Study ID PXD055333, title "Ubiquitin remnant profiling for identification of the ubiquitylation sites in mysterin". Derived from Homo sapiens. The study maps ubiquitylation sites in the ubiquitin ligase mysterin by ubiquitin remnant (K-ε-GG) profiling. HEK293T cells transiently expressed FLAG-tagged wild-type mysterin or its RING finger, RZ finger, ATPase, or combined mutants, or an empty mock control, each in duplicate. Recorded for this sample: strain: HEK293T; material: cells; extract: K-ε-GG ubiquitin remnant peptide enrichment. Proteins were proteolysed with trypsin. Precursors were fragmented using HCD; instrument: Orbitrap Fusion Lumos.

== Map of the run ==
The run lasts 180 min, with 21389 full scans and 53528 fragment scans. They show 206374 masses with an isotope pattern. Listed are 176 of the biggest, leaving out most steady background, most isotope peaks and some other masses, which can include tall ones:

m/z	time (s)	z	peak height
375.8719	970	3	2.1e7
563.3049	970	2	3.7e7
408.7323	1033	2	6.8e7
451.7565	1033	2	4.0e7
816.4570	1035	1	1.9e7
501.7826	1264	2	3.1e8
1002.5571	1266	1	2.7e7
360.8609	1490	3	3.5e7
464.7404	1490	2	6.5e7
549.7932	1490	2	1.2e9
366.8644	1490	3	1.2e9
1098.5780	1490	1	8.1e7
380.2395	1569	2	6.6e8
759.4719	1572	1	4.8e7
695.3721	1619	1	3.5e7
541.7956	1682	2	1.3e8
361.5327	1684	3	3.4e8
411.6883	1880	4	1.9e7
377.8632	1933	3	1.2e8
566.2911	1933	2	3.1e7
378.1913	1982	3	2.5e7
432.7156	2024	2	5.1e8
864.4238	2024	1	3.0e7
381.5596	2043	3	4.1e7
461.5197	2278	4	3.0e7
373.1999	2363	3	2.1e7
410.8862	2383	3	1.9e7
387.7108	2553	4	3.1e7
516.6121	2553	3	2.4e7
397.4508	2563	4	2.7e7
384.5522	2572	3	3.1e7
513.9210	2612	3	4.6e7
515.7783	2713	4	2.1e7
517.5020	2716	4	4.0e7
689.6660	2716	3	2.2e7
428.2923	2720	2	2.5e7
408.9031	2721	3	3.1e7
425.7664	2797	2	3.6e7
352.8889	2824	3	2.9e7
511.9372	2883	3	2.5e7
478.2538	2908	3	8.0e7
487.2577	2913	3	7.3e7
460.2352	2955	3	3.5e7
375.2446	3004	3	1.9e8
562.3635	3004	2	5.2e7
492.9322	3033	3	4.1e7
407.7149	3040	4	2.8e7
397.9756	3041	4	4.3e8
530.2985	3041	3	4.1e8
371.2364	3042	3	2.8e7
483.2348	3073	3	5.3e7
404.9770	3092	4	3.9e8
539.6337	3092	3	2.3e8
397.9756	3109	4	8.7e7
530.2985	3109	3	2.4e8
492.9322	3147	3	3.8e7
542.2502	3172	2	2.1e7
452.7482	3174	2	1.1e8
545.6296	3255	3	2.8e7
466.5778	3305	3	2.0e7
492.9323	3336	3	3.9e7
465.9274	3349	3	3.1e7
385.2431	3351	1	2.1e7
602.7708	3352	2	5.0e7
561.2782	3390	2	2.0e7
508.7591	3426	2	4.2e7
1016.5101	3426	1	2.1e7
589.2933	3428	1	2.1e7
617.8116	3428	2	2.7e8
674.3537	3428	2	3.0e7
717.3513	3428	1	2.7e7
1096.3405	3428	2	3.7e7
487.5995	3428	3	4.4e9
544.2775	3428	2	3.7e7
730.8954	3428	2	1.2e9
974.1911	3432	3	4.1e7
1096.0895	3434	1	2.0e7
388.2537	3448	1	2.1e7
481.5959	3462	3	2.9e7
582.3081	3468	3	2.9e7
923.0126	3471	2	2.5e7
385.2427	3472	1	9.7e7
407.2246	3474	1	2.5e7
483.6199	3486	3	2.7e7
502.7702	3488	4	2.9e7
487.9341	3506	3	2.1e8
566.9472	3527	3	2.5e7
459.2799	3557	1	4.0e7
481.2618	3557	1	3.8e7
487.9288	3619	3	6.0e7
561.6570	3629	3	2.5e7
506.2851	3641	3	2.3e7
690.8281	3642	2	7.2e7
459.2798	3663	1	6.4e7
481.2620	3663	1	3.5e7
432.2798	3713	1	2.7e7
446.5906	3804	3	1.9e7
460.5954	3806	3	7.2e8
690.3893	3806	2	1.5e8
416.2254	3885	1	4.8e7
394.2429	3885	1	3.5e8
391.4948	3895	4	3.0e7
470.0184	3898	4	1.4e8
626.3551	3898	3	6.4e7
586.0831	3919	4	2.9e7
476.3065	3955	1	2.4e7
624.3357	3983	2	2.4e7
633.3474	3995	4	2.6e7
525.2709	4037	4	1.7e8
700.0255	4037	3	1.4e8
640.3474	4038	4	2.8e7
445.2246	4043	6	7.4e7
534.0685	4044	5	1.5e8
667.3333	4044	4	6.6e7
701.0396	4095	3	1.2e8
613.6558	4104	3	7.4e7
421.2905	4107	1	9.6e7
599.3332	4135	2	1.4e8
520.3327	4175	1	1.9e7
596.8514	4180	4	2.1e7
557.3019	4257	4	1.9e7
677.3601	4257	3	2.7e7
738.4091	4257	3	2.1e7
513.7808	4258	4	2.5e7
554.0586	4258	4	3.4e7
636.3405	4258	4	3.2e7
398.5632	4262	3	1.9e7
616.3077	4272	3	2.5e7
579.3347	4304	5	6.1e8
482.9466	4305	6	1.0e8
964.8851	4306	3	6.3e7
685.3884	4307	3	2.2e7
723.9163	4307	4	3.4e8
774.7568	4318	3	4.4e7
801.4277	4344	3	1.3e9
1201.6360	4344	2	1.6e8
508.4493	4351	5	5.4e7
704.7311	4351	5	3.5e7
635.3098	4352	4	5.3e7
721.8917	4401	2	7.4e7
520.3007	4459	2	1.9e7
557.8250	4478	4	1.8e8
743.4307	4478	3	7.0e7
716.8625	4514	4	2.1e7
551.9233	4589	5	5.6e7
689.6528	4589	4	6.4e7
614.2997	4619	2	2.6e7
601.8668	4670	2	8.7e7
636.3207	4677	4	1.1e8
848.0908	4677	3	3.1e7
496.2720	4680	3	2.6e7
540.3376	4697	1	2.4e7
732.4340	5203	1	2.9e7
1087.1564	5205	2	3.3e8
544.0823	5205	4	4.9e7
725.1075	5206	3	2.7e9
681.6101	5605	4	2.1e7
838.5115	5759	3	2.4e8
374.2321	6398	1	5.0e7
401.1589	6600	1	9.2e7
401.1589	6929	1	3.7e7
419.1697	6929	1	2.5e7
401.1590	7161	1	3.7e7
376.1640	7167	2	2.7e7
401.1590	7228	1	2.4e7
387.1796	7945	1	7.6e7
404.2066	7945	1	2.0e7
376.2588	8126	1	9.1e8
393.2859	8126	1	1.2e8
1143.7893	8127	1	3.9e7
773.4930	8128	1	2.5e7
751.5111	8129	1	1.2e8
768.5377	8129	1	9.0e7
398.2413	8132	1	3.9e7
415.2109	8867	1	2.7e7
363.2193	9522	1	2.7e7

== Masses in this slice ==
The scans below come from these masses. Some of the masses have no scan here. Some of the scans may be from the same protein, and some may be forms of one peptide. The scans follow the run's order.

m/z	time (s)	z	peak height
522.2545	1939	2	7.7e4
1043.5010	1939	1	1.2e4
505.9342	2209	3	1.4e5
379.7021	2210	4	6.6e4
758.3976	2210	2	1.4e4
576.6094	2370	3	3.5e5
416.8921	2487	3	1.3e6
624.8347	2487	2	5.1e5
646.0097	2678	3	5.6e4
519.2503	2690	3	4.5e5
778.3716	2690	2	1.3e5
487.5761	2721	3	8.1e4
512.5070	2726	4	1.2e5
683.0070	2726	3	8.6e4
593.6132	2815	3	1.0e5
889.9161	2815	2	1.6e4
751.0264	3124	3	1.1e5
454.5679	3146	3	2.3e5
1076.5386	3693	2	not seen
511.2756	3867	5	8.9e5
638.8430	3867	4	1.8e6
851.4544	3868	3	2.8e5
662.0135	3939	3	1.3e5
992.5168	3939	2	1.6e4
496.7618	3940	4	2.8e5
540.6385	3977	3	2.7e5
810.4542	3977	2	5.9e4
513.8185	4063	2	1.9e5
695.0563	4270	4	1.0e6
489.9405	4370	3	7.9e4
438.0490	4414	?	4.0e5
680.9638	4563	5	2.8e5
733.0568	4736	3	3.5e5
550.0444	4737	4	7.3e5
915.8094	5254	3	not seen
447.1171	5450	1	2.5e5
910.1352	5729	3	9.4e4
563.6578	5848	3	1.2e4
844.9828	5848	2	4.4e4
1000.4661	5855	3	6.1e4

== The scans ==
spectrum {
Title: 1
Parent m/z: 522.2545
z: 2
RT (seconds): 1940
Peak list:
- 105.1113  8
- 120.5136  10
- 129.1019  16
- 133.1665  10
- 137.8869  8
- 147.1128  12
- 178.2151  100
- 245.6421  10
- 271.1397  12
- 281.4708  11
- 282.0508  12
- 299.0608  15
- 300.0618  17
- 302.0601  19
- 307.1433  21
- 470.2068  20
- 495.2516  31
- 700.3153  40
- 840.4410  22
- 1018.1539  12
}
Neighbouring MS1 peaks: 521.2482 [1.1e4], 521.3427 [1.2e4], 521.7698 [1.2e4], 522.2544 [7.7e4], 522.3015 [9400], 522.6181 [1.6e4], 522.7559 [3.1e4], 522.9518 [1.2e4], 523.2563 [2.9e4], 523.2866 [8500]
Call: TK(gg)MVYC(cam)K, almost certain
Assigned peaks: 700.3153: y5+; 307.1433: y2+; 470.2068: y3+; 129.1019: y1-H2O+; 147.1128: y1+

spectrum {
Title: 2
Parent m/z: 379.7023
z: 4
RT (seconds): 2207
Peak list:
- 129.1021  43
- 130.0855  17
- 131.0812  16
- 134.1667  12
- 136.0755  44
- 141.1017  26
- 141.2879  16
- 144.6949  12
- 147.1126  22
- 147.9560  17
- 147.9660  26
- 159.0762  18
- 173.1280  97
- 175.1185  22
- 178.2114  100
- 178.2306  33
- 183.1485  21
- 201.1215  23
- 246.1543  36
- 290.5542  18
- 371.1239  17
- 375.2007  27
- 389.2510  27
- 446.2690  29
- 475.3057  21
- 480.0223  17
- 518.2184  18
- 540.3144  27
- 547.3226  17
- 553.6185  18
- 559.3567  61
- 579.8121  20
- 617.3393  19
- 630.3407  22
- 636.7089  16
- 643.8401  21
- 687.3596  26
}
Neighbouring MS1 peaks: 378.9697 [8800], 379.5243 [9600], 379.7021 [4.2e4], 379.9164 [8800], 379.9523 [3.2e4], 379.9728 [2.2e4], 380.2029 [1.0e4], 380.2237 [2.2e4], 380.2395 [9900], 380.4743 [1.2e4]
Call: AASAAREELK(gg)EAR, highly likely
Assigned peaks: 246.1543: y2+; 375.2007: y3+; 687.3596: y11++; 175.1185: y1+; 643.8401: y10++; 617.3393: y4+

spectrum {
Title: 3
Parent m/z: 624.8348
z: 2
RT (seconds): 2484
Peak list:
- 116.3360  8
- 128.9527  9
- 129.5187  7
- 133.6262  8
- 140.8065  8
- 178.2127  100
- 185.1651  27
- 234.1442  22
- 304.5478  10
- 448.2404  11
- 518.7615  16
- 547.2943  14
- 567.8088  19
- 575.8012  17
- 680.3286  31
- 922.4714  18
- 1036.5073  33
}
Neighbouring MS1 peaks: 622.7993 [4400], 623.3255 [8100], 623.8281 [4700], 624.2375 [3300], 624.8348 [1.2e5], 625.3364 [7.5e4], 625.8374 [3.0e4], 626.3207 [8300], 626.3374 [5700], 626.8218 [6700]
Call: VLNK(gg)TMDVSK, almost certain
Assigned peaks: 1036.5073: y8+; 680.3286: y6+; 185.1651: a2+; 234.1442: y2+; 922.4714: y7+; 518.7615: y8++; 448.2404: y4+

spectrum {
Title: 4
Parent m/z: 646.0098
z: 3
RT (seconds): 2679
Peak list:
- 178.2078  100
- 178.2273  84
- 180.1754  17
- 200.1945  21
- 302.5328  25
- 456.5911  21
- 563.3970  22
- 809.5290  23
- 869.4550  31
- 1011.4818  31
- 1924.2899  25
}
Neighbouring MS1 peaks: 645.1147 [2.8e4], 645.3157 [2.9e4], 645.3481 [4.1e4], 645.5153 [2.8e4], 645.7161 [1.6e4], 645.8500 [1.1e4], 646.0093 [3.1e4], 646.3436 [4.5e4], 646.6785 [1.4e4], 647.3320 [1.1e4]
Call: TPK(gg)IVSGKDYNVTANSK, less likely; else TPKIVSGK(gg)DYNVTANSK, less likely
Assigned peaks (top candidate): 1011.4818: y9+; 869.4550: y15++

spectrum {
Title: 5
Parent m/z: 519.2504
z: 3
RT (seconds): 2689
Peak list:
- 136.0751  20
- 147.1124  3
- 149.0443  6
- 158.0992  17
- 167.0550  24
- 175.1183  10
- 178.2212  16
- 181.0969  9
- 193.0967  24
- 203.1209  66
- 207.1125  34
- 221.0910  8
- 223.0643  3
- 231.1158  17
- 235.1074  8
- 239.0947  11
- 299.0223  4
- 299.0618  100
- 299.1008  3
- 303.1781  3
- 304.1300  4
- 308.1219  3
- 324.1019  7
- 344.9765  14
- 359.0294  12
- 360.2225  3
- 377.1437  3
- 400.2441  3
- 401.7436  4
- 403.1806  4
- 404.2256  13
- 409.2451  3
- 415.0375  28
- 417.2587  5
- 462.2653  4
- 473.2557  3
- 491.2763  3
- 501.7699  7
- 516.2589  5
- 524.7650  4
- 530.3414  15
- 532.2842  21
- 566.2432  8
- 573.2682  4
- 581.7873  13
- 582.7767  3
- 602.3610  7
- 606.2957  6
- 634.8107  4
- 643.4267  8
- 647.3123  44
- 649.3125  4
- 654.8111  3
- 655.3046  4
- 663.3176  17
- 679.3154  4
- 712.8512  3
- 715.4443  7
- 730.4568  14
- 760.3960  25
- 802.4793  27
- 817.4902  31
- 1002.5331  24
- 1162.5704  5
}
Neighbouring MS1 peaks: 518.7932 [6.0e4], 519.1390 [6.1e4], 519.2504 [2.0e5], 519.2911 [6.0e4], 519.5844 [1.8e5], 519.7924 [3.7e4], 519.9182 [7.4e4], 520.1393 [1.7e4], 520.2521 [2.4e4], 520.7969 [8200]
Call: MVYC(cam)K(gg)IDQTQR, almost certain
Assigned peaks: 203.1209: a2+; 647.3123: y5+; 760.3960: y6+; 1002.5331: y7+; 532.2842: y4+; 136.0751: imm(Y); 231.1158: b2+; 663.3176: y9++; 581.7873: y8++; 404.2256: y3+; 175.1183: y1+; 566.2432: internal-YC(cam)K(gg); 501.7699: y7++; 516.2589: internal-C(cam)K(gg)I; 1162.5704: y8+; 573.2682: y8-NH3++; 303.1781: y2+; 712.8512: y10++

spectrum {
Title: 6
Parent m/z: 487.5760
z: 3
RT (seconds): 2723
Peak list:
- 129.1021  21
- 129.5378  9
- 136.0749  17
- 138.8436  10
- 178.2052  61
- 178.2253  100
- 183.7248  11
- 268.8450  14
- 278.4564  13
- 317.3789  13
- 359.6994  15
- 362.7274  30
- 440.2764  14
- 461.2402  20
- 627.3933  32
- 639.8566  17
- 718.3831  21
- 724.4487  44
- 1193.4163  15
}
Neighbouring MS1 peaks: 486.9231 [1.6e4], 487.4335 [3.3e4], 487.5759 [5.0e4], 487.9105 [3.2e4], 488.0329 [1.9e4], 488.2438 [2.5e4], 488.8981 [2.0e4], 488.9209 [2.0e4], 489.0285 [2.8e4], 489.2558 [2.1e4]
Call: FSAGGDSDPPLK(gg)R, about even
Assigned peaks: 724.4487: y5+; 627.3933: y4+; 362.7274: y5++

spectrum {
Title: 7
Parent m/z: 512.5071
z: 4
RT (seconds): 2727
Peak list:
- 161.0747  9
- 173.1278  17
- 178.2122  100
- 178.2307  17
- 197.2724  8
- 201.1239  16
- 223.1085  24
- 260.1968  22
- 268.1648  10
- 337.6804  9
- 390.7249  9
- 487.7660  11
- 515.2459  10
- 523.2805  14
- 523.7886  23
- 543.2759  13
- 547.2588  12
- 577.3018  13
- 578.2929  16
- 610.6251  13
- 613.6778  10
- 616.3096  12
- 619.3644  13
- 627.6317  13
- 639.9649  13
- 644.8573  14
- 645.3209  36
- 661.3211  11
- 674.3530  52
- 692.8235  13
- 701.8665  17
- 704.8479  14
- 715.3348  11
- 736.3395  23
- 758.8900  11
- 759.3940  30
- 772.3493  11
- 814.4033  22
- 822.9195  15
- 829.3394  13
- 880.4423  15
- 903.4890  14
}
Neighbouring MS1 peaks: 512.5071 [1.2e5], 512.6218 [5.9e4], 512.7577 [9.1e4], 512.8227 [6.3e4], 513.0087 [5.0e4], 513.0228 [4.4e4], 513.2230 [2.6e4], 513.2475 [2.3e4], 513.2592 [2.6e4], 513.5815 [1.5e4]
Call: LSSDQNDK(gg)AASAAREELK, almost certain
Assigned peaks: 645.3209: y17+++; 260.1968: y2+; 814.4033: y14-NH3++; 701.8665: y12++; 173.1278: a2+; 201.1239: b2+; 822.9195: y14++; 880.4423: y15++; 523.2805: y10++; 903.4890: y8+; 616.3096: y16+++; 487.7660: y9++; 758.8900: y13++

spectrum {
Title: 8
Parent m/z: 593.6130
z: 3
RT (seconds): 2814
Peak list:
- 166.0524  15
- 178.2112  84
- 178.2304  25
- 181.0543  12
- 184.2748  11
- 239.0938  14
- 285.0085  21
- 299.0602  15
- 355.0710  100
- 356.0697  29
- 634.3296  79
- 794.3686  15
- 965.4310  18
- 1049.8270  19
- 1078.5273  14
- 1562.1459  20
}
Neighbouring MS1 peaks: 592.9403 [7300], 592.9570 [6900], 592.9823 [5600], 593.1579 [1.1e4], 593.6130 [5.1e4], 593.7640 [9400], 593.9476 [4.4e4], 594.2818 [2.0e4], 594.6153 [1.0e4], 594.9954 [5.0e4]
Call: AGSDGAK(gg)IGNC(cam)PFSQR, highly likely
Assigned peaks: 634.3296: y5+; 965.4310: y8+; 794.3686: y6+; 1078.5273: y9+

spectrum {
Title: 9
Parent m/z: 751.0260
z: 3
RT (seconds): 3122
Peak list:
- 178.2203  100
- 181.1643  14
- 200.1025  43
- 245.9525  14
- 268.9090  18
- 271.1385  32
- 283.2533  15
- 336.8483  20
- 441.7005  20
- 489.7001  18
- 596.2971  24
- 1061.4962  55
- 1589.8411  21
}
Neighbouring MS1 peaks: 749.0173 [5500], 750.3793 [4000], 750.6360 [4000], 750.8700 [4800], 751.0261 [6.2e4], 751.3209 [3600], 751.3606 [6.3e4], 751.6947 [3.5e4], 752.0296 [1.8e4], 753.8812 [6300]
Call: AQAYQTGK(gg)DISTNYYASQK, about even
Assigned peaks: 1061.4962: y9+; 200.1025: b2+; 271.1385: b3+; 596.2971: y5+

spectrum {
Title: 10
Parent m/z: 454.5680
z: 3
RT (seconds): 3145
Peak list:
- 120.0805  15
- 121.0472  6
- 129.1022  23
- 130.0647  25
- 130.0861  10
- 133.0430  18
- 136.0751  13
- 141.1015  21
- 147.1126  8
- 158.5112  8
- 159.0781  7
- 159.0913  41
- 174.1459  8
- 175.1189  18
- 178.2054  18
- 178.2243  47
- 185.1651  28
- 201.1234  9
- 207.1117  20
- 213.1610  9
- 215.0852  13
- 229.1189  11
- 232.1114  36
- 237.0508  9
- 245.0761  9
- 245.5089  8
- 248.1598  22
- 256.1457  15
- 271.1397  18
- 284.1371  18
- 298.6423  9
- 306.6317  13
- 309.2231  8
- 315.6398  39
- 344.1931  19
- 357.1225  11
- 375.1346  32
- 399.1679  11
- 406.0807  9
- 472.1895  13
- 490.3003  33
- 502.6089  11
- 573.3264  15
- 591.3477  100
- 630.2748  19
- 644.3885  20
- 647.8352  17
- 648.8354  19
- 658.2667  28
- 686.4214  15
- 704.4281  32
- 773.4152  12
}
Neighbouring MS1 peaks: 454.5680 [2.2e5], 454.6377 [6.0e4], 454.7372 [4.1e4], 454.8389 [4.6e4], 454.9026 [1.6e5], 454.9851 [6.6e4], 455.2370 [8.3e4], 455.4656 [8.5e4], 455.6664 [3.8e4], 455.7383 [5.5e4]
Call: C(cam)VDPWLTK(gg)TK, almost certain
Assigned peaks: 591.3477: y4+; 159.0913: imm(W); 232.1114: a2+; 490.3003: y3+; 704.4281: y5+; 375.1346: b3+; 658.2667: b5+; 129.1022: y1-H2O+; 248.1598: y2+; 344.1931: internal-TK(gg); 630.2748: a5+; 133.0430: a1+; 686.4214: y5-H2O+; 472.1895: b4+; 357.1225: b3-H2O+; 399.1679: internal-DPW; 130.0861: y1-NH3+; 147.1126: y1+

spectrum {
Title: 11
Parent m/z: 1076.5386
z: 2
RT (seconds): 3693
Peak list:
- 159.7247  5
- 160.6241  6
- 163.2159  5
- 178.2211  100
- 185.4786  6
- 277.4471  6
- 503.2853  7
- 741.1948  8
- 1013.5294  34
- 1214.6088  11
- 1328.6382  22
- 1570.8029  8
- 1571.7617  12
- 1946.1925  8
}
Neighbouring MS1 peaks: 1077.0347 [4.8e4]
Call: FSAYIK(gg)NSNPALNDNLEK, highly likely
Assigned peaks: 1013.5294: y9+; 1328.6382: y12+; 1214.6088: y11+; 1570.8029: y13+; 503.2853: y4+

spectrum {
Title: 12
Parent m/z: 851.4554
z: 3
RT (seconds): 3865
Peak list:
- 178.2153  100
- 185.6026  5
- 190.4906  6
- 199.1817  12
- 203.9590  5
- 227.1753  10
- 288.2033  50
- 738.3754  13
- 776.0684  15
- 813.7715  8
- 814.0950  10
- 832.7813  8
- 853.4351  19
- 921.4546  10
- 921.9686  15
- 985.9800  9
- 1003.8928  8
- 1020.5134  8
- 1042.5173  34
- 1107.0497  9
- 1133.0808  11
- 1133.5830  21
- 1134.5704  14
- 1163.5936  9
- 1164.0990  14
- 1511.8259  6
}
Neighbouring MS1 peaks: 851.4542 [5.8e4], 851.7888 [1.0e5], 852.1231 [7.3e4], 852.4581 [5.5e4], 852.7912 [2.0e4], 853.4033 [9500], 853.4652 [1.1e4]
Call: IIIK(gg)EHPVIESHPDNALEDLR, highly likely
Assigned peaks: 288.2033: y2+; 1042.5173: y9+; 1133.5830: b19++ isotope; 776.0684: y19+++; 1164.0990: y19++ isotope; 199.1817: a2+; 1133.0808: b19++; 921.4546: y16++; 227.1753: b2+; 1107.0497: y18++; 1163.5936: y19++; 985.9800: y17++

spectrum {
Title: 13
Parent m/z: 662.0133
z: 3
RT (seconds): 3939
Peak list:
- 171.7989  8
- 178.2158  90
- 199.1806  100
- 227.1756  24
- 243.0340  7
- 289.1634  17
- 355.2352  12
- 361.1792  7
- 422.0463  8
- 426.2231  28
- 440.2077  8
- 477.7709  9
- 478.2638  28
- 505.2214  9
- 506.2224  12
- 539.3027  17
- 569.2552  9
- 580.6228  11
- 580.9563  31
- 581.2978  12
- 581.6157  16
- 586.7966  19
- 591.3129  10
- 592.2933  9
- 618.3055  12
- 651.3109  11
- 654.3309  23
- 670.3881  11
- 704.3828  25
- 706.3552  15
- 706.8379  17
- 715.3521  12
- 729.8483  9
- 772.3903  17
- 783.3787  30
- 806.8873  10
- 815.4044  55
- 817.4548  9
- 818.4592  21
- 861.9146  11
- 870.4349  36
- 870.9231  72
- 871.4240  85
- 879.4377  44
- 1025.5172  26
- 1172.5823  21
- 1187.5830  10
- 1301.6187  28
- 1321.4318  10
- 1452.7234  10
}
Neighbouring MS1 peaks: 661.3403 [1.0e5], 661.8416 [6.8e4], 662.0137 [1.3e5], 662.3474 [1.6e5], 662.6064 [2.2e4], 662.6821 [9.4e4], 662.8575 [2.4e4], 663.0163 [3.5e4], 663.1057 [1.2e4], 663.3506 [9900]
Call: LIQSLQEFK(gg)EDIHNR, almost certain
Assigned peaks: 199.1806: a2+; 871.4240: y13-NH3++ isotope; 870.9231: y13-NH3++; 815.4044: y12++; 879.4377: y13++; 870.4349: y13-H2O++; 783.3787: y6+; 426.2231: y3+; 1301.6187: y9+; 1025.5172: y7+; 227.1756: b2+; 654.3309: y5+; 1172.5823: y8+; 586.7966: y8++; 539.3027: y4+; 706.8379: y10-NH3++; 289.1634: y2+; 715.3521: y10++; 355.2352: b3+; 651.3109: y9++; 806.8873: y12-NH3++

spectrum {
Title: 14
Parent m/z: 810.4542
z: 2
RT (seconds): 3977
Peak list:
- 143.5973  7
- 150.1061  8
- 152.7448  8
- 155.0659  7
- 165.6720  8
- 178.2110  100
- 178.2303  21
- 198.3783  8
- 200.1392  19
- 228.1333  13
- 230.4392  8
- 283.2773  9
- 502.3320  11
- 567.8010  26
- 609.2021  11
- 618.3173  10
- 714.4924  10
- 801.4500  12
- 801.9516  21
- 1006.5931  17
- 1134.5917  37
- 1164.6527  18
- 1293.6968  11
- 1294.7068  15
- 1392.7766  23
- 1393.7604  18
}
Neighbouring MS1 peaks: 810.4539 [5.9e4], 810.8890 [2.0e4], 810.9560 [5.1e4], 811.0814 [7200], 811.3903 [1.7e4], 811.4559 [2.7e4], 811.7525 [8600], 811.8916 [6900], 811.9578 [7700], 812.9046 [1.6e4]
Call: QVVESAYEVIK(gg)LK, highly likely; else QVVESAYEVIKLK(gg), less likely
Assigned peaks (top candidate): 1392.7766: y11+; 801.9516: prec-NH3++; 200.1392: a2+; 1164.6527: y9+; 1006.5931: y7+; 1294.7068: y10+ isotope; 228.1333: b2+; 801.4500: prec-H2O++; 502.3320: y3+; 1293.6968: y10+; 714.4924: y5+

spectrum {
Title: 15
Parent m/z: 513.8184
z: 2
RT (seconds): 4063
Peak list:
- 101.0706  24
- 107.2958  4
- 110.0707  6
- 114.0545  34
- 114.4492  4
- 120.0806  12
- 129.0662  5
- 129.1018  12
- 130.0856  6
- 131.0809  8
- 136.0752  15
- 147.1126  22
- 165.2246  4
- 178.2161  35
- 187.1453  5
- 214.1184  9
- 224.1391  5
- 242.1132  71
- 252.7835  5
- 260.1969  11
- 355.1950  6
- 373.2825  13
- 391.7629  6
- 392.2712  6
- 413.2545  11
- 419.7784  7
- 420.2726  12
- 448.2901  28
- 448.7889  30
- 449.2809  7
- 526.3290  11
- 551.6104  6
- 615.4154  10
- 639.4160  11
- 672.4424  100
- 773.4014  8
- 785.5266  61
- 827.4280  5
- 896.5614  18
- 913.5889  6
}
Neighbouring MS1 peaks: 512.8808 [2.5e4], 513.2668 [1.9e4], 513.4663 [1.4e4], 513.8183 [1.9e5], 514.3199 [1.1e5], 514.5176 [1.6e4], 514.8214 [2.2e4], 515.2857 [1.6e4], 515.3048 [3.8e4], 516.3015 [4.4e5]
Call: (ac)-AQLGK(gg)LLK, almost certain
Assigned peaks: 672.4424: y5+; 242.1132: b2+; 785.5266: y6+; 114.0545: b1+; 448.7889: y7-NH3++; 101.0706: imm(Q); 147.1126: y1+; 896.5614: y7-NH3+; 373.2825: y3+; 129.1018: y1-H2O+; 260.1969: y2+; 615.4154: y4+; 214.1184: a2+; 913.5889: y7+; 355.1950: b3+; 130.0856: y1-NH3+

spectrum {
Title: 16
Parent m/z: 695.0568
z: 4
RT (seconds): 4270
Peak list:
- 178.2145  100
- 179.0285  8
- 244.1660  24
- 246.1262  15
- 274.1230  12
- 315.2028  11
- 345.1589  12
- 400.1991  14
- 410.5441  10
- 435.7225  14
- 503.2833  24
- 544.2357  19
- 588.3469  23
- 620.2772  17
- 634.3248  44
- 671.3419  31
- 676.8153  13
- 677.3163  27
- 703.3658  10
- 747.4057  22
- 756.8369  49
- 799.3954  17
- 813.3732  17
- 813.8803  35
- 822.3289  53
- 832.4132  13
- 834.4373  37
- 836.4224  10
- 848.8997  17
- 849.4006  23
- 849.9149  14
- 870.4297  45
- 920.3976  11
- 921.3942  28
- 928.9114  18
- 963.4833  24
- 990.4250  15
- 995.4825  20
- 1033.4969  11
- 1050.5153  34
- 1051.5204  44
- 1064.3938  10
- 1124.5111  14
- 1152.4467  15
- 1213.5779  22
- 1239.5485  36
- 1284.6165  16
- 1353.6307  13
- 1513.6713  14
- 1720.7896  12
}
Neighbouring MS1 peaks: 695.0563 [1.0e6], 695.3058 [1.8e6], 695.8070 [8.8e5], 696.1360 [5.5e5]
Call: K(gg)GDEYDVC(cam)AIC(cam)LDEYEDGDKLR, almost certain
Assigned peaks: 822.3289: b6+; 756.8369: y12++; 1239.5485: y10+; 921.3942: b7+; 849.4006: y14++ isotope; 588.3469: y5+; 995.4825: y8+; 544.2357: b4+; 928.9114: y15++; 848.8997: y14++; 620.2772: y10++; 813.3732: y13++; 1152.4467: b9+; 1124.5111: y9+; 676.8153: y11++; 832.4132: y7+; 345.1589: internal-C(cam)AI; 920.3976: y15-NH3++; 1064.3938: b8-NH3+; 703.3658: y6+

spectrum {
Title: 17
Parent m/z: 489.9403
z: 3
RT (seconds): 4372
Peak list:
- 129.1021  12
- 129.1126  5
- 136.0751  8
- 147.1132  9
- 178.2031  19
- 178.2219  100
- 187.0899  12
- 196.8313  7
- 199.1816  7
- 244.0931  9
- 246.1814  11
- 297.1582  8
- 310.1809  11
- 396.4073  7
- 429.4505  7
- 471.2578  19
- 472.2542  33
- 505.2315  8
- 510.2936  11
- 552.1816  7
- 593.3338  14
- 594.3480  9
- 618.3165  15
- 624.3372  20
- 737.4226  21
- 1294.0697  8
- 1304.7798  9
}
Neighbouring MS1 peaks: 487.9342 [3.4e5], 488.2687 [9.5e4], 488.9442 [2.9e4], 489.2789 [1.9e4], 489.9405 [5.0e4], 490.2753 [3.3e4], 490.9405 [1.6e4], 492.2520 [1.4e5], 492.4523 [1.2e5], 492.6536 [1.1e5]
Call: MMK(gg)LIINSLYK, almost certain
Assigned peaks: 737.4226: y6+; 624.3372: y5+; 471.2578: b7-NH3++; 618.3165: b4+; 129.1021: y1-H2O+; 310.1809: y2+; 510.2936: y4+; 147.1132: y1+; 505.2315: b3+; 136.0751: imm(Y)

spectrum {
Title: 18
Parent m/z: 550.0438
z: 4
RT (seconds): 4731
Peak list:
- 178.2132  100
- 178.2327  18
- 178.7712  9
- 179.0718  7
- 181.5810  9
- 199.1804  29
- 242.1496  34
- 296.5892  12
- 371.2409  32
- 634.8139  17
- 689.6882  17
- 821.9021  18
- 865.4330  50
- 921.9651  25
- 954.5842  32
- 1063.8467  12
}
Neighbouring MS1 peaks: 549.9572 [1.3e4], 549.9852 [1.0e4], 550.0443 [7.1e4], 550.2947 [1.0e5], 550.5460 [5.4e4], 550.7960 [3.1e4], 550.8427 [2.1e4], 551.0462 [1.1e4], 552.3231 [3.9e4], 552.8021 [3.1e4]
Call: LQLLSNLFHGMDK(gg)NTPVR, highly likely
Assigned peaks: 865.4330: y14++; 242.1496: b2+; 371.2409: y3+; 921.9651: y15++; 821.9021: y13++; 634.8139: y10++

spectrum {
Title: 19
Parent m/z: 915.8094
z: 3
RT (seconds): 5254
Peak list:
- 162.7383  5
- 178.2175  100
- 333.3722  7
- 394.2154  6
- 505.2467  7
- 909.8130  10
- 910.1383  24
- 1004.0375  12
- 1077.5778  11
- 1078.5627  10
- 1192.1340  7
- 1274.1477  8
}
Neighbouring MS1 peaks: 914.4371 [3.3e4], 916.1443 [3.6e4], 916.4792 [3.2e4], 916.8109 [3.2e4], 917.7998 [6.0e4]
Call: QAYTQFGGK(gg)RPFGVSLLYIGWDK, about even
Assigned peaks: 910.1383: prec-NH3+++; 1004.0375: y17++; 1077.5778: y18++; 909.8130: prec-H2O+++; 1192.1340: y20++; 505.2467: y4+

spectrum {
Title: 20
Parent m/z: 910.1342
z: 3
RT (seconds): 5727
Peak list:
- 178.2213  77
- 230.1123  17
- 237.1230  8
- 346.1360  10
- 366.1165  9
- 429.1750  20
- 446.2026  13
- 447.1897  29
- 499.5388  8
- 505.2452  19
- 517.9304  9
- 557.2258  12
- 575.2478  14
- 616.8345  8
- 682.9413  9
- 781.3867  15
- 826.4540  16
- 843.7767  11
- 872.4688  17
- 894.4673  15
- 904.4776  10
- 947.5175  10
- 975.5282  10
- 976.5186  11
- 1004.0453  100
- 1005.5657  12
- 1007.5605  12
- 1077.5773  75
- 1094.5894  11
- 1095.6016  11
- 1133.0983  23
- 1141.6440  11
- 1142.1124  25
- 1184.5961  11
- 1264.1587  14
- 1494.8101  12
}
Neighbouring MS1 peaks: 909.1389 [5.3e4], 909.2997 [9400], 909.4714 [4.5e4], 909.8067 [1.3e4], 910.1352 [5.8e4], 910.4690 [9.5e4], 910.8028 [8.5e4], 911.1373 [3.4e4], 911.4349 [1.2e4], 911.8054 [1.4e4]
Call: (pyro)-QAYTQFGGK(gg)RPFGVSLLYIGWDK, almost certain
Assigned peaks: 1004.0453: y17++; 1077.5773: y18++; 447.1897: b4+; 1133.0983: y19-NH3++; 429.1750: b4-H2O+; 505.2452: y4+; 230.1123: internal-TQ; 781.3867: y6+; 894.4673: y7+; 575.2478: b5+; 557.2258: b5-H2O+; 1494.8101: y13+; 1007.5605: y8+; 1095.6016: y9+ isotope; 1094.5894: y9+; 346.1360: b3+; 975.5282: y16++; 616.8345: y11-H2O++

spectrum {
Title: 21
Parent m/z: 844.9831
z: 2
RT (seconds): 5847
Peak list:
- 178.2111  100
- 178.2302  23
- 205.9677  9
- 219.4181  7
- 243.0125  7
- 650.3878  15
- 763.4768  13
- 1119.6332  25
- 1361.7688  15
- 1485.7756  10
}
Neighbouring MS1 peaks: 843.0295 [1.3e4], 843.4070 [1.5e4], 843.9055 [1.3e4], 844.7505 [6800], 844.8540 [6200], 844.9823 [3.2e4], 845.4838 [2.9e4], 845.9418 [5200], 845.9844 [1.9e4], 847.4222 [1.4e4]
Call: (ac)-ATLK(gg)DQLIYNLLK, highly likely
Assigned peaks: 1119.6332: y9+; 650.3878: y5+; 1361.7688: y10+; 763.4768: y6+

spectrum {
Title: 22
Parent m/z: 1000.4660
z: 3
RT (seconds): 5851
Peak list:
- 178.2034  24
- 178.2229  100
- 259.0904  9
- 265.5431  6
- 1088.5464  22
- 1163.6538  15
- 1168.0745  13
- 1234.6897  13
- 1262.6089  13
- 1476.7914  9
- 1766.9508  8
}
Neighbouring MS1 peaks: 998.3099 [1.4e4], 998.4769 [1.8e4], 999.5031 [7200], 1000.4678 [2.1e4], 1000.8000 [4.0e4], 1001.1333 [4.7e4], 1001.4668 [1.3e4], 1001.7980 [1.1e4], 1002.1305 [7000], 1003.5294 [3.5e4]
Call: EEFASTC(cam)PDDEEIELAYEQVAK(gg)ALK, about even; else EEFASTC(cam)PDDEEIELAYEQVAKALK(gg), less likely
Assigned peaks (top candidate): 1163.6538: y9+; 1168.0745: y19++; 1234.6897: y10+; 1476.7914: y12+; 259.0904: b2+

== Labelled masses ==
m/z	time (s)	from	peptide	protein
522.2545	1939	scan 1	TK(gg)MVYC(cam)K	EIF3M
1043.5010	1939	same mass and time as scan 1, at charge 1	TK(gg)MVYC(cam)K	EIF3M
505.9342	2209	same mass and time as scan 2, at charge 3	AASAAREELK(gg)EAR	LMNB2
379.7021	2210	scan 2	AASAAREELK(gg)EAR	LMNB2
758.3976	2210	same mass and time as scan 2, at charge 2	AASAAREELK(gg)EAR	LMNB2
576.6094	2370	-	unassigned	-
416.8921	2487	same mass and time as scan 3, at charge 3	VLNK(gg)TMDVSK	PSMA4
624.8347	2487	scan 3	VLNK(gg)TMDVSK	PSMA4
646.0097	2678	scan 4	TPK(gg)IVSGKDYNVTANSK (only a guess)	LDHA, if the peptide is right
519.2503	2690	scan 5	MVYC(cam)K(gg)IDQTQR	EIF3M
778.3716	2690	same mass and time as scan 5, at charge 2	MVYC(cam)K(gg)IDQTQR	EIF3M
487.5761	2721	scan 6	FSAGGDSDPPLK(gg)R (uncertain)	ZC3H11A, if the peptide is right
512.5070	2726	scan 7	LSSDQNDK(gg)AASAAREELK	LMNB2
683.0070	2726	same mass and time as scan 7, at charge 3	LSSDQNDK(gg)AASAAREELK	LMNB2
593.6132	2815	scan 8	AGSDGAK(gg)IGNC(cam)PFSQR	CLIC1
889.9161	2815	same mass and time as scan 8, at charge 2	AGSDGAK(gg)IGNC(cam)PFSQR	CLIC1
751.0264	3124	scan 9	AQAYQTGK(gg)DISTNYYASQK (uncertain)	HSP90B1, if the peptide is right
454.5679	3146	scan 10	C(cam)VDPWLTK(gg)TK	RNF13
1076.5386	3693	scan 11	FSAYIK(gg)NSNPALNDNLEK	CLIC1
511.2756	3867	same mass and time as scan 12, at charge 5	IIIK(gg)EHPVIESHPDNALEDLR	NAE1
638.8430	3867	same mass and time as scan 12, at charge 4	IIIK(gg)EHPVIESHPDNALEDLR	NAE1
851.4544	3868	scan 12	IIIK(gg)EHPVIESHPDNALEDLR	NAE1
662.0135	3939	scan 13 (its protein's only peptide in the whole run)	LIQSLQEFK(gg)EDIHNR	TCEAL9 (rests on one peptide)
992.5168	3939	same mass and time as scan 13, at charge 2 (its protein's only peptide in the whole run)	LIQSLQEFK(gg)EDIHNR	TCEAL9 (rests on one peptide)
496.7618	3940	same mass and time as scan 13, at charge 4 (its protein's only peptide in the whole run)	LIQSLQEFK(gg)EDIHNR	TCEAL9 (rests on one peptide)
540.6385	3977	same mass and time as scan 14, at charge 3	QVVESAYEVIK(gg)LK (site uncertain)	LDHA
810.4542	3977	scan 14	QVVESAYEVIK(gg)LK (site uncertain)	LDHA
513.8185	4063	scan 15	(ac)-AQLGK(gg)LLK	NAE1
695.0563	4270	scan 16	K(gg)GDEYDVC(cam)AIC(cam)LDEYEDGDKLR	RNF13
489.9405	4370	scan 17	MMK(gg)LIINSLYK	HSP90B1
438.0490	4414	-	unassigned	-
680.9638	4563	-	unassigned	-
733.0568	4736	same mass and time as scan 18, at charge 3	LQLLSNLFHGMDK(gg)NTPVR	EIF3M
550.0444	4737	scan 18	LQLLSNLFHGMDK(gg)NTPVR	EIF3M
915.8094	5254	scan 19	QAYTQFGGK(gg)RPFGVSLLYIGWDK (uncertain)	PSMA4, if the peptide is right
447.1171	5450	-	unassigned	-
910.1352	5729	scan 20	(pyro)-QAYTQFGGK(gg)RPFGVSLLYIGWDK	PSMA4
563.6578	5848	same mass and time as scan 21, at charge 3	(ac)-ATLK(gg)DQLIYNLLK	LDHA
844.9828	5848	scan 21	(ac)-ATLK(gg)DQLIYNLLK	LDHA
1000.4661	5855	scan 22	EEFASTC(cam)PDDEEIELAYEQVAK(gg)ALK (uncertain)	CLIC1, if the peptide is right

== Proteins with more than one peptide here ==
- Scans 1, 5 and 18: 3 peptides of Eukaryotic translation initiation factor 3 subunit M (EIF3M, Q7L2H7). These scans cover residues 103-120 and 318-330 of its 374 residues.
- Scans 2 and 7: 2 peptides of Lamin-B2 (LMNB2, Q03252). These scans cover residues 291-311 of its 620 residues.
- Scans 3 and 20: 2 peptides of Proteasome subunit alpha type-4 (PSMA4, P25789). These scans cover residues 119-141 and 196-205 of its 261 residues. Scan 19 may belong here too.
- Scans 8 and 11: 2 peptides of Chloride intracellular channel protein 1 (CLIC1, O00299). These scans cover residues 14-29 and 114-131 of its 241 residues. Scan 22 may belong here too.
- Scans 10 and 16: 2 peptides of E3 ubiquitin-protein ligase RNF13 (RNF13, O43567). These scans cover residues 233-254 and 266-275 of its 381 residues.
- Scans 12 and 15: 2 peptides of NEDD8-activating enzyme E1 regulatory subunit (NAE1, Q13564). These scans cover residues 2-9 and 164-184 of its 534 residues.
- Scans 14 and 21: 2 peptides of L-lactate dehydrogenase A chain (LDHA, P00338). These scans cover residues 2-14 and 233-245 of its 332 residues. Scan 4 may belong here too.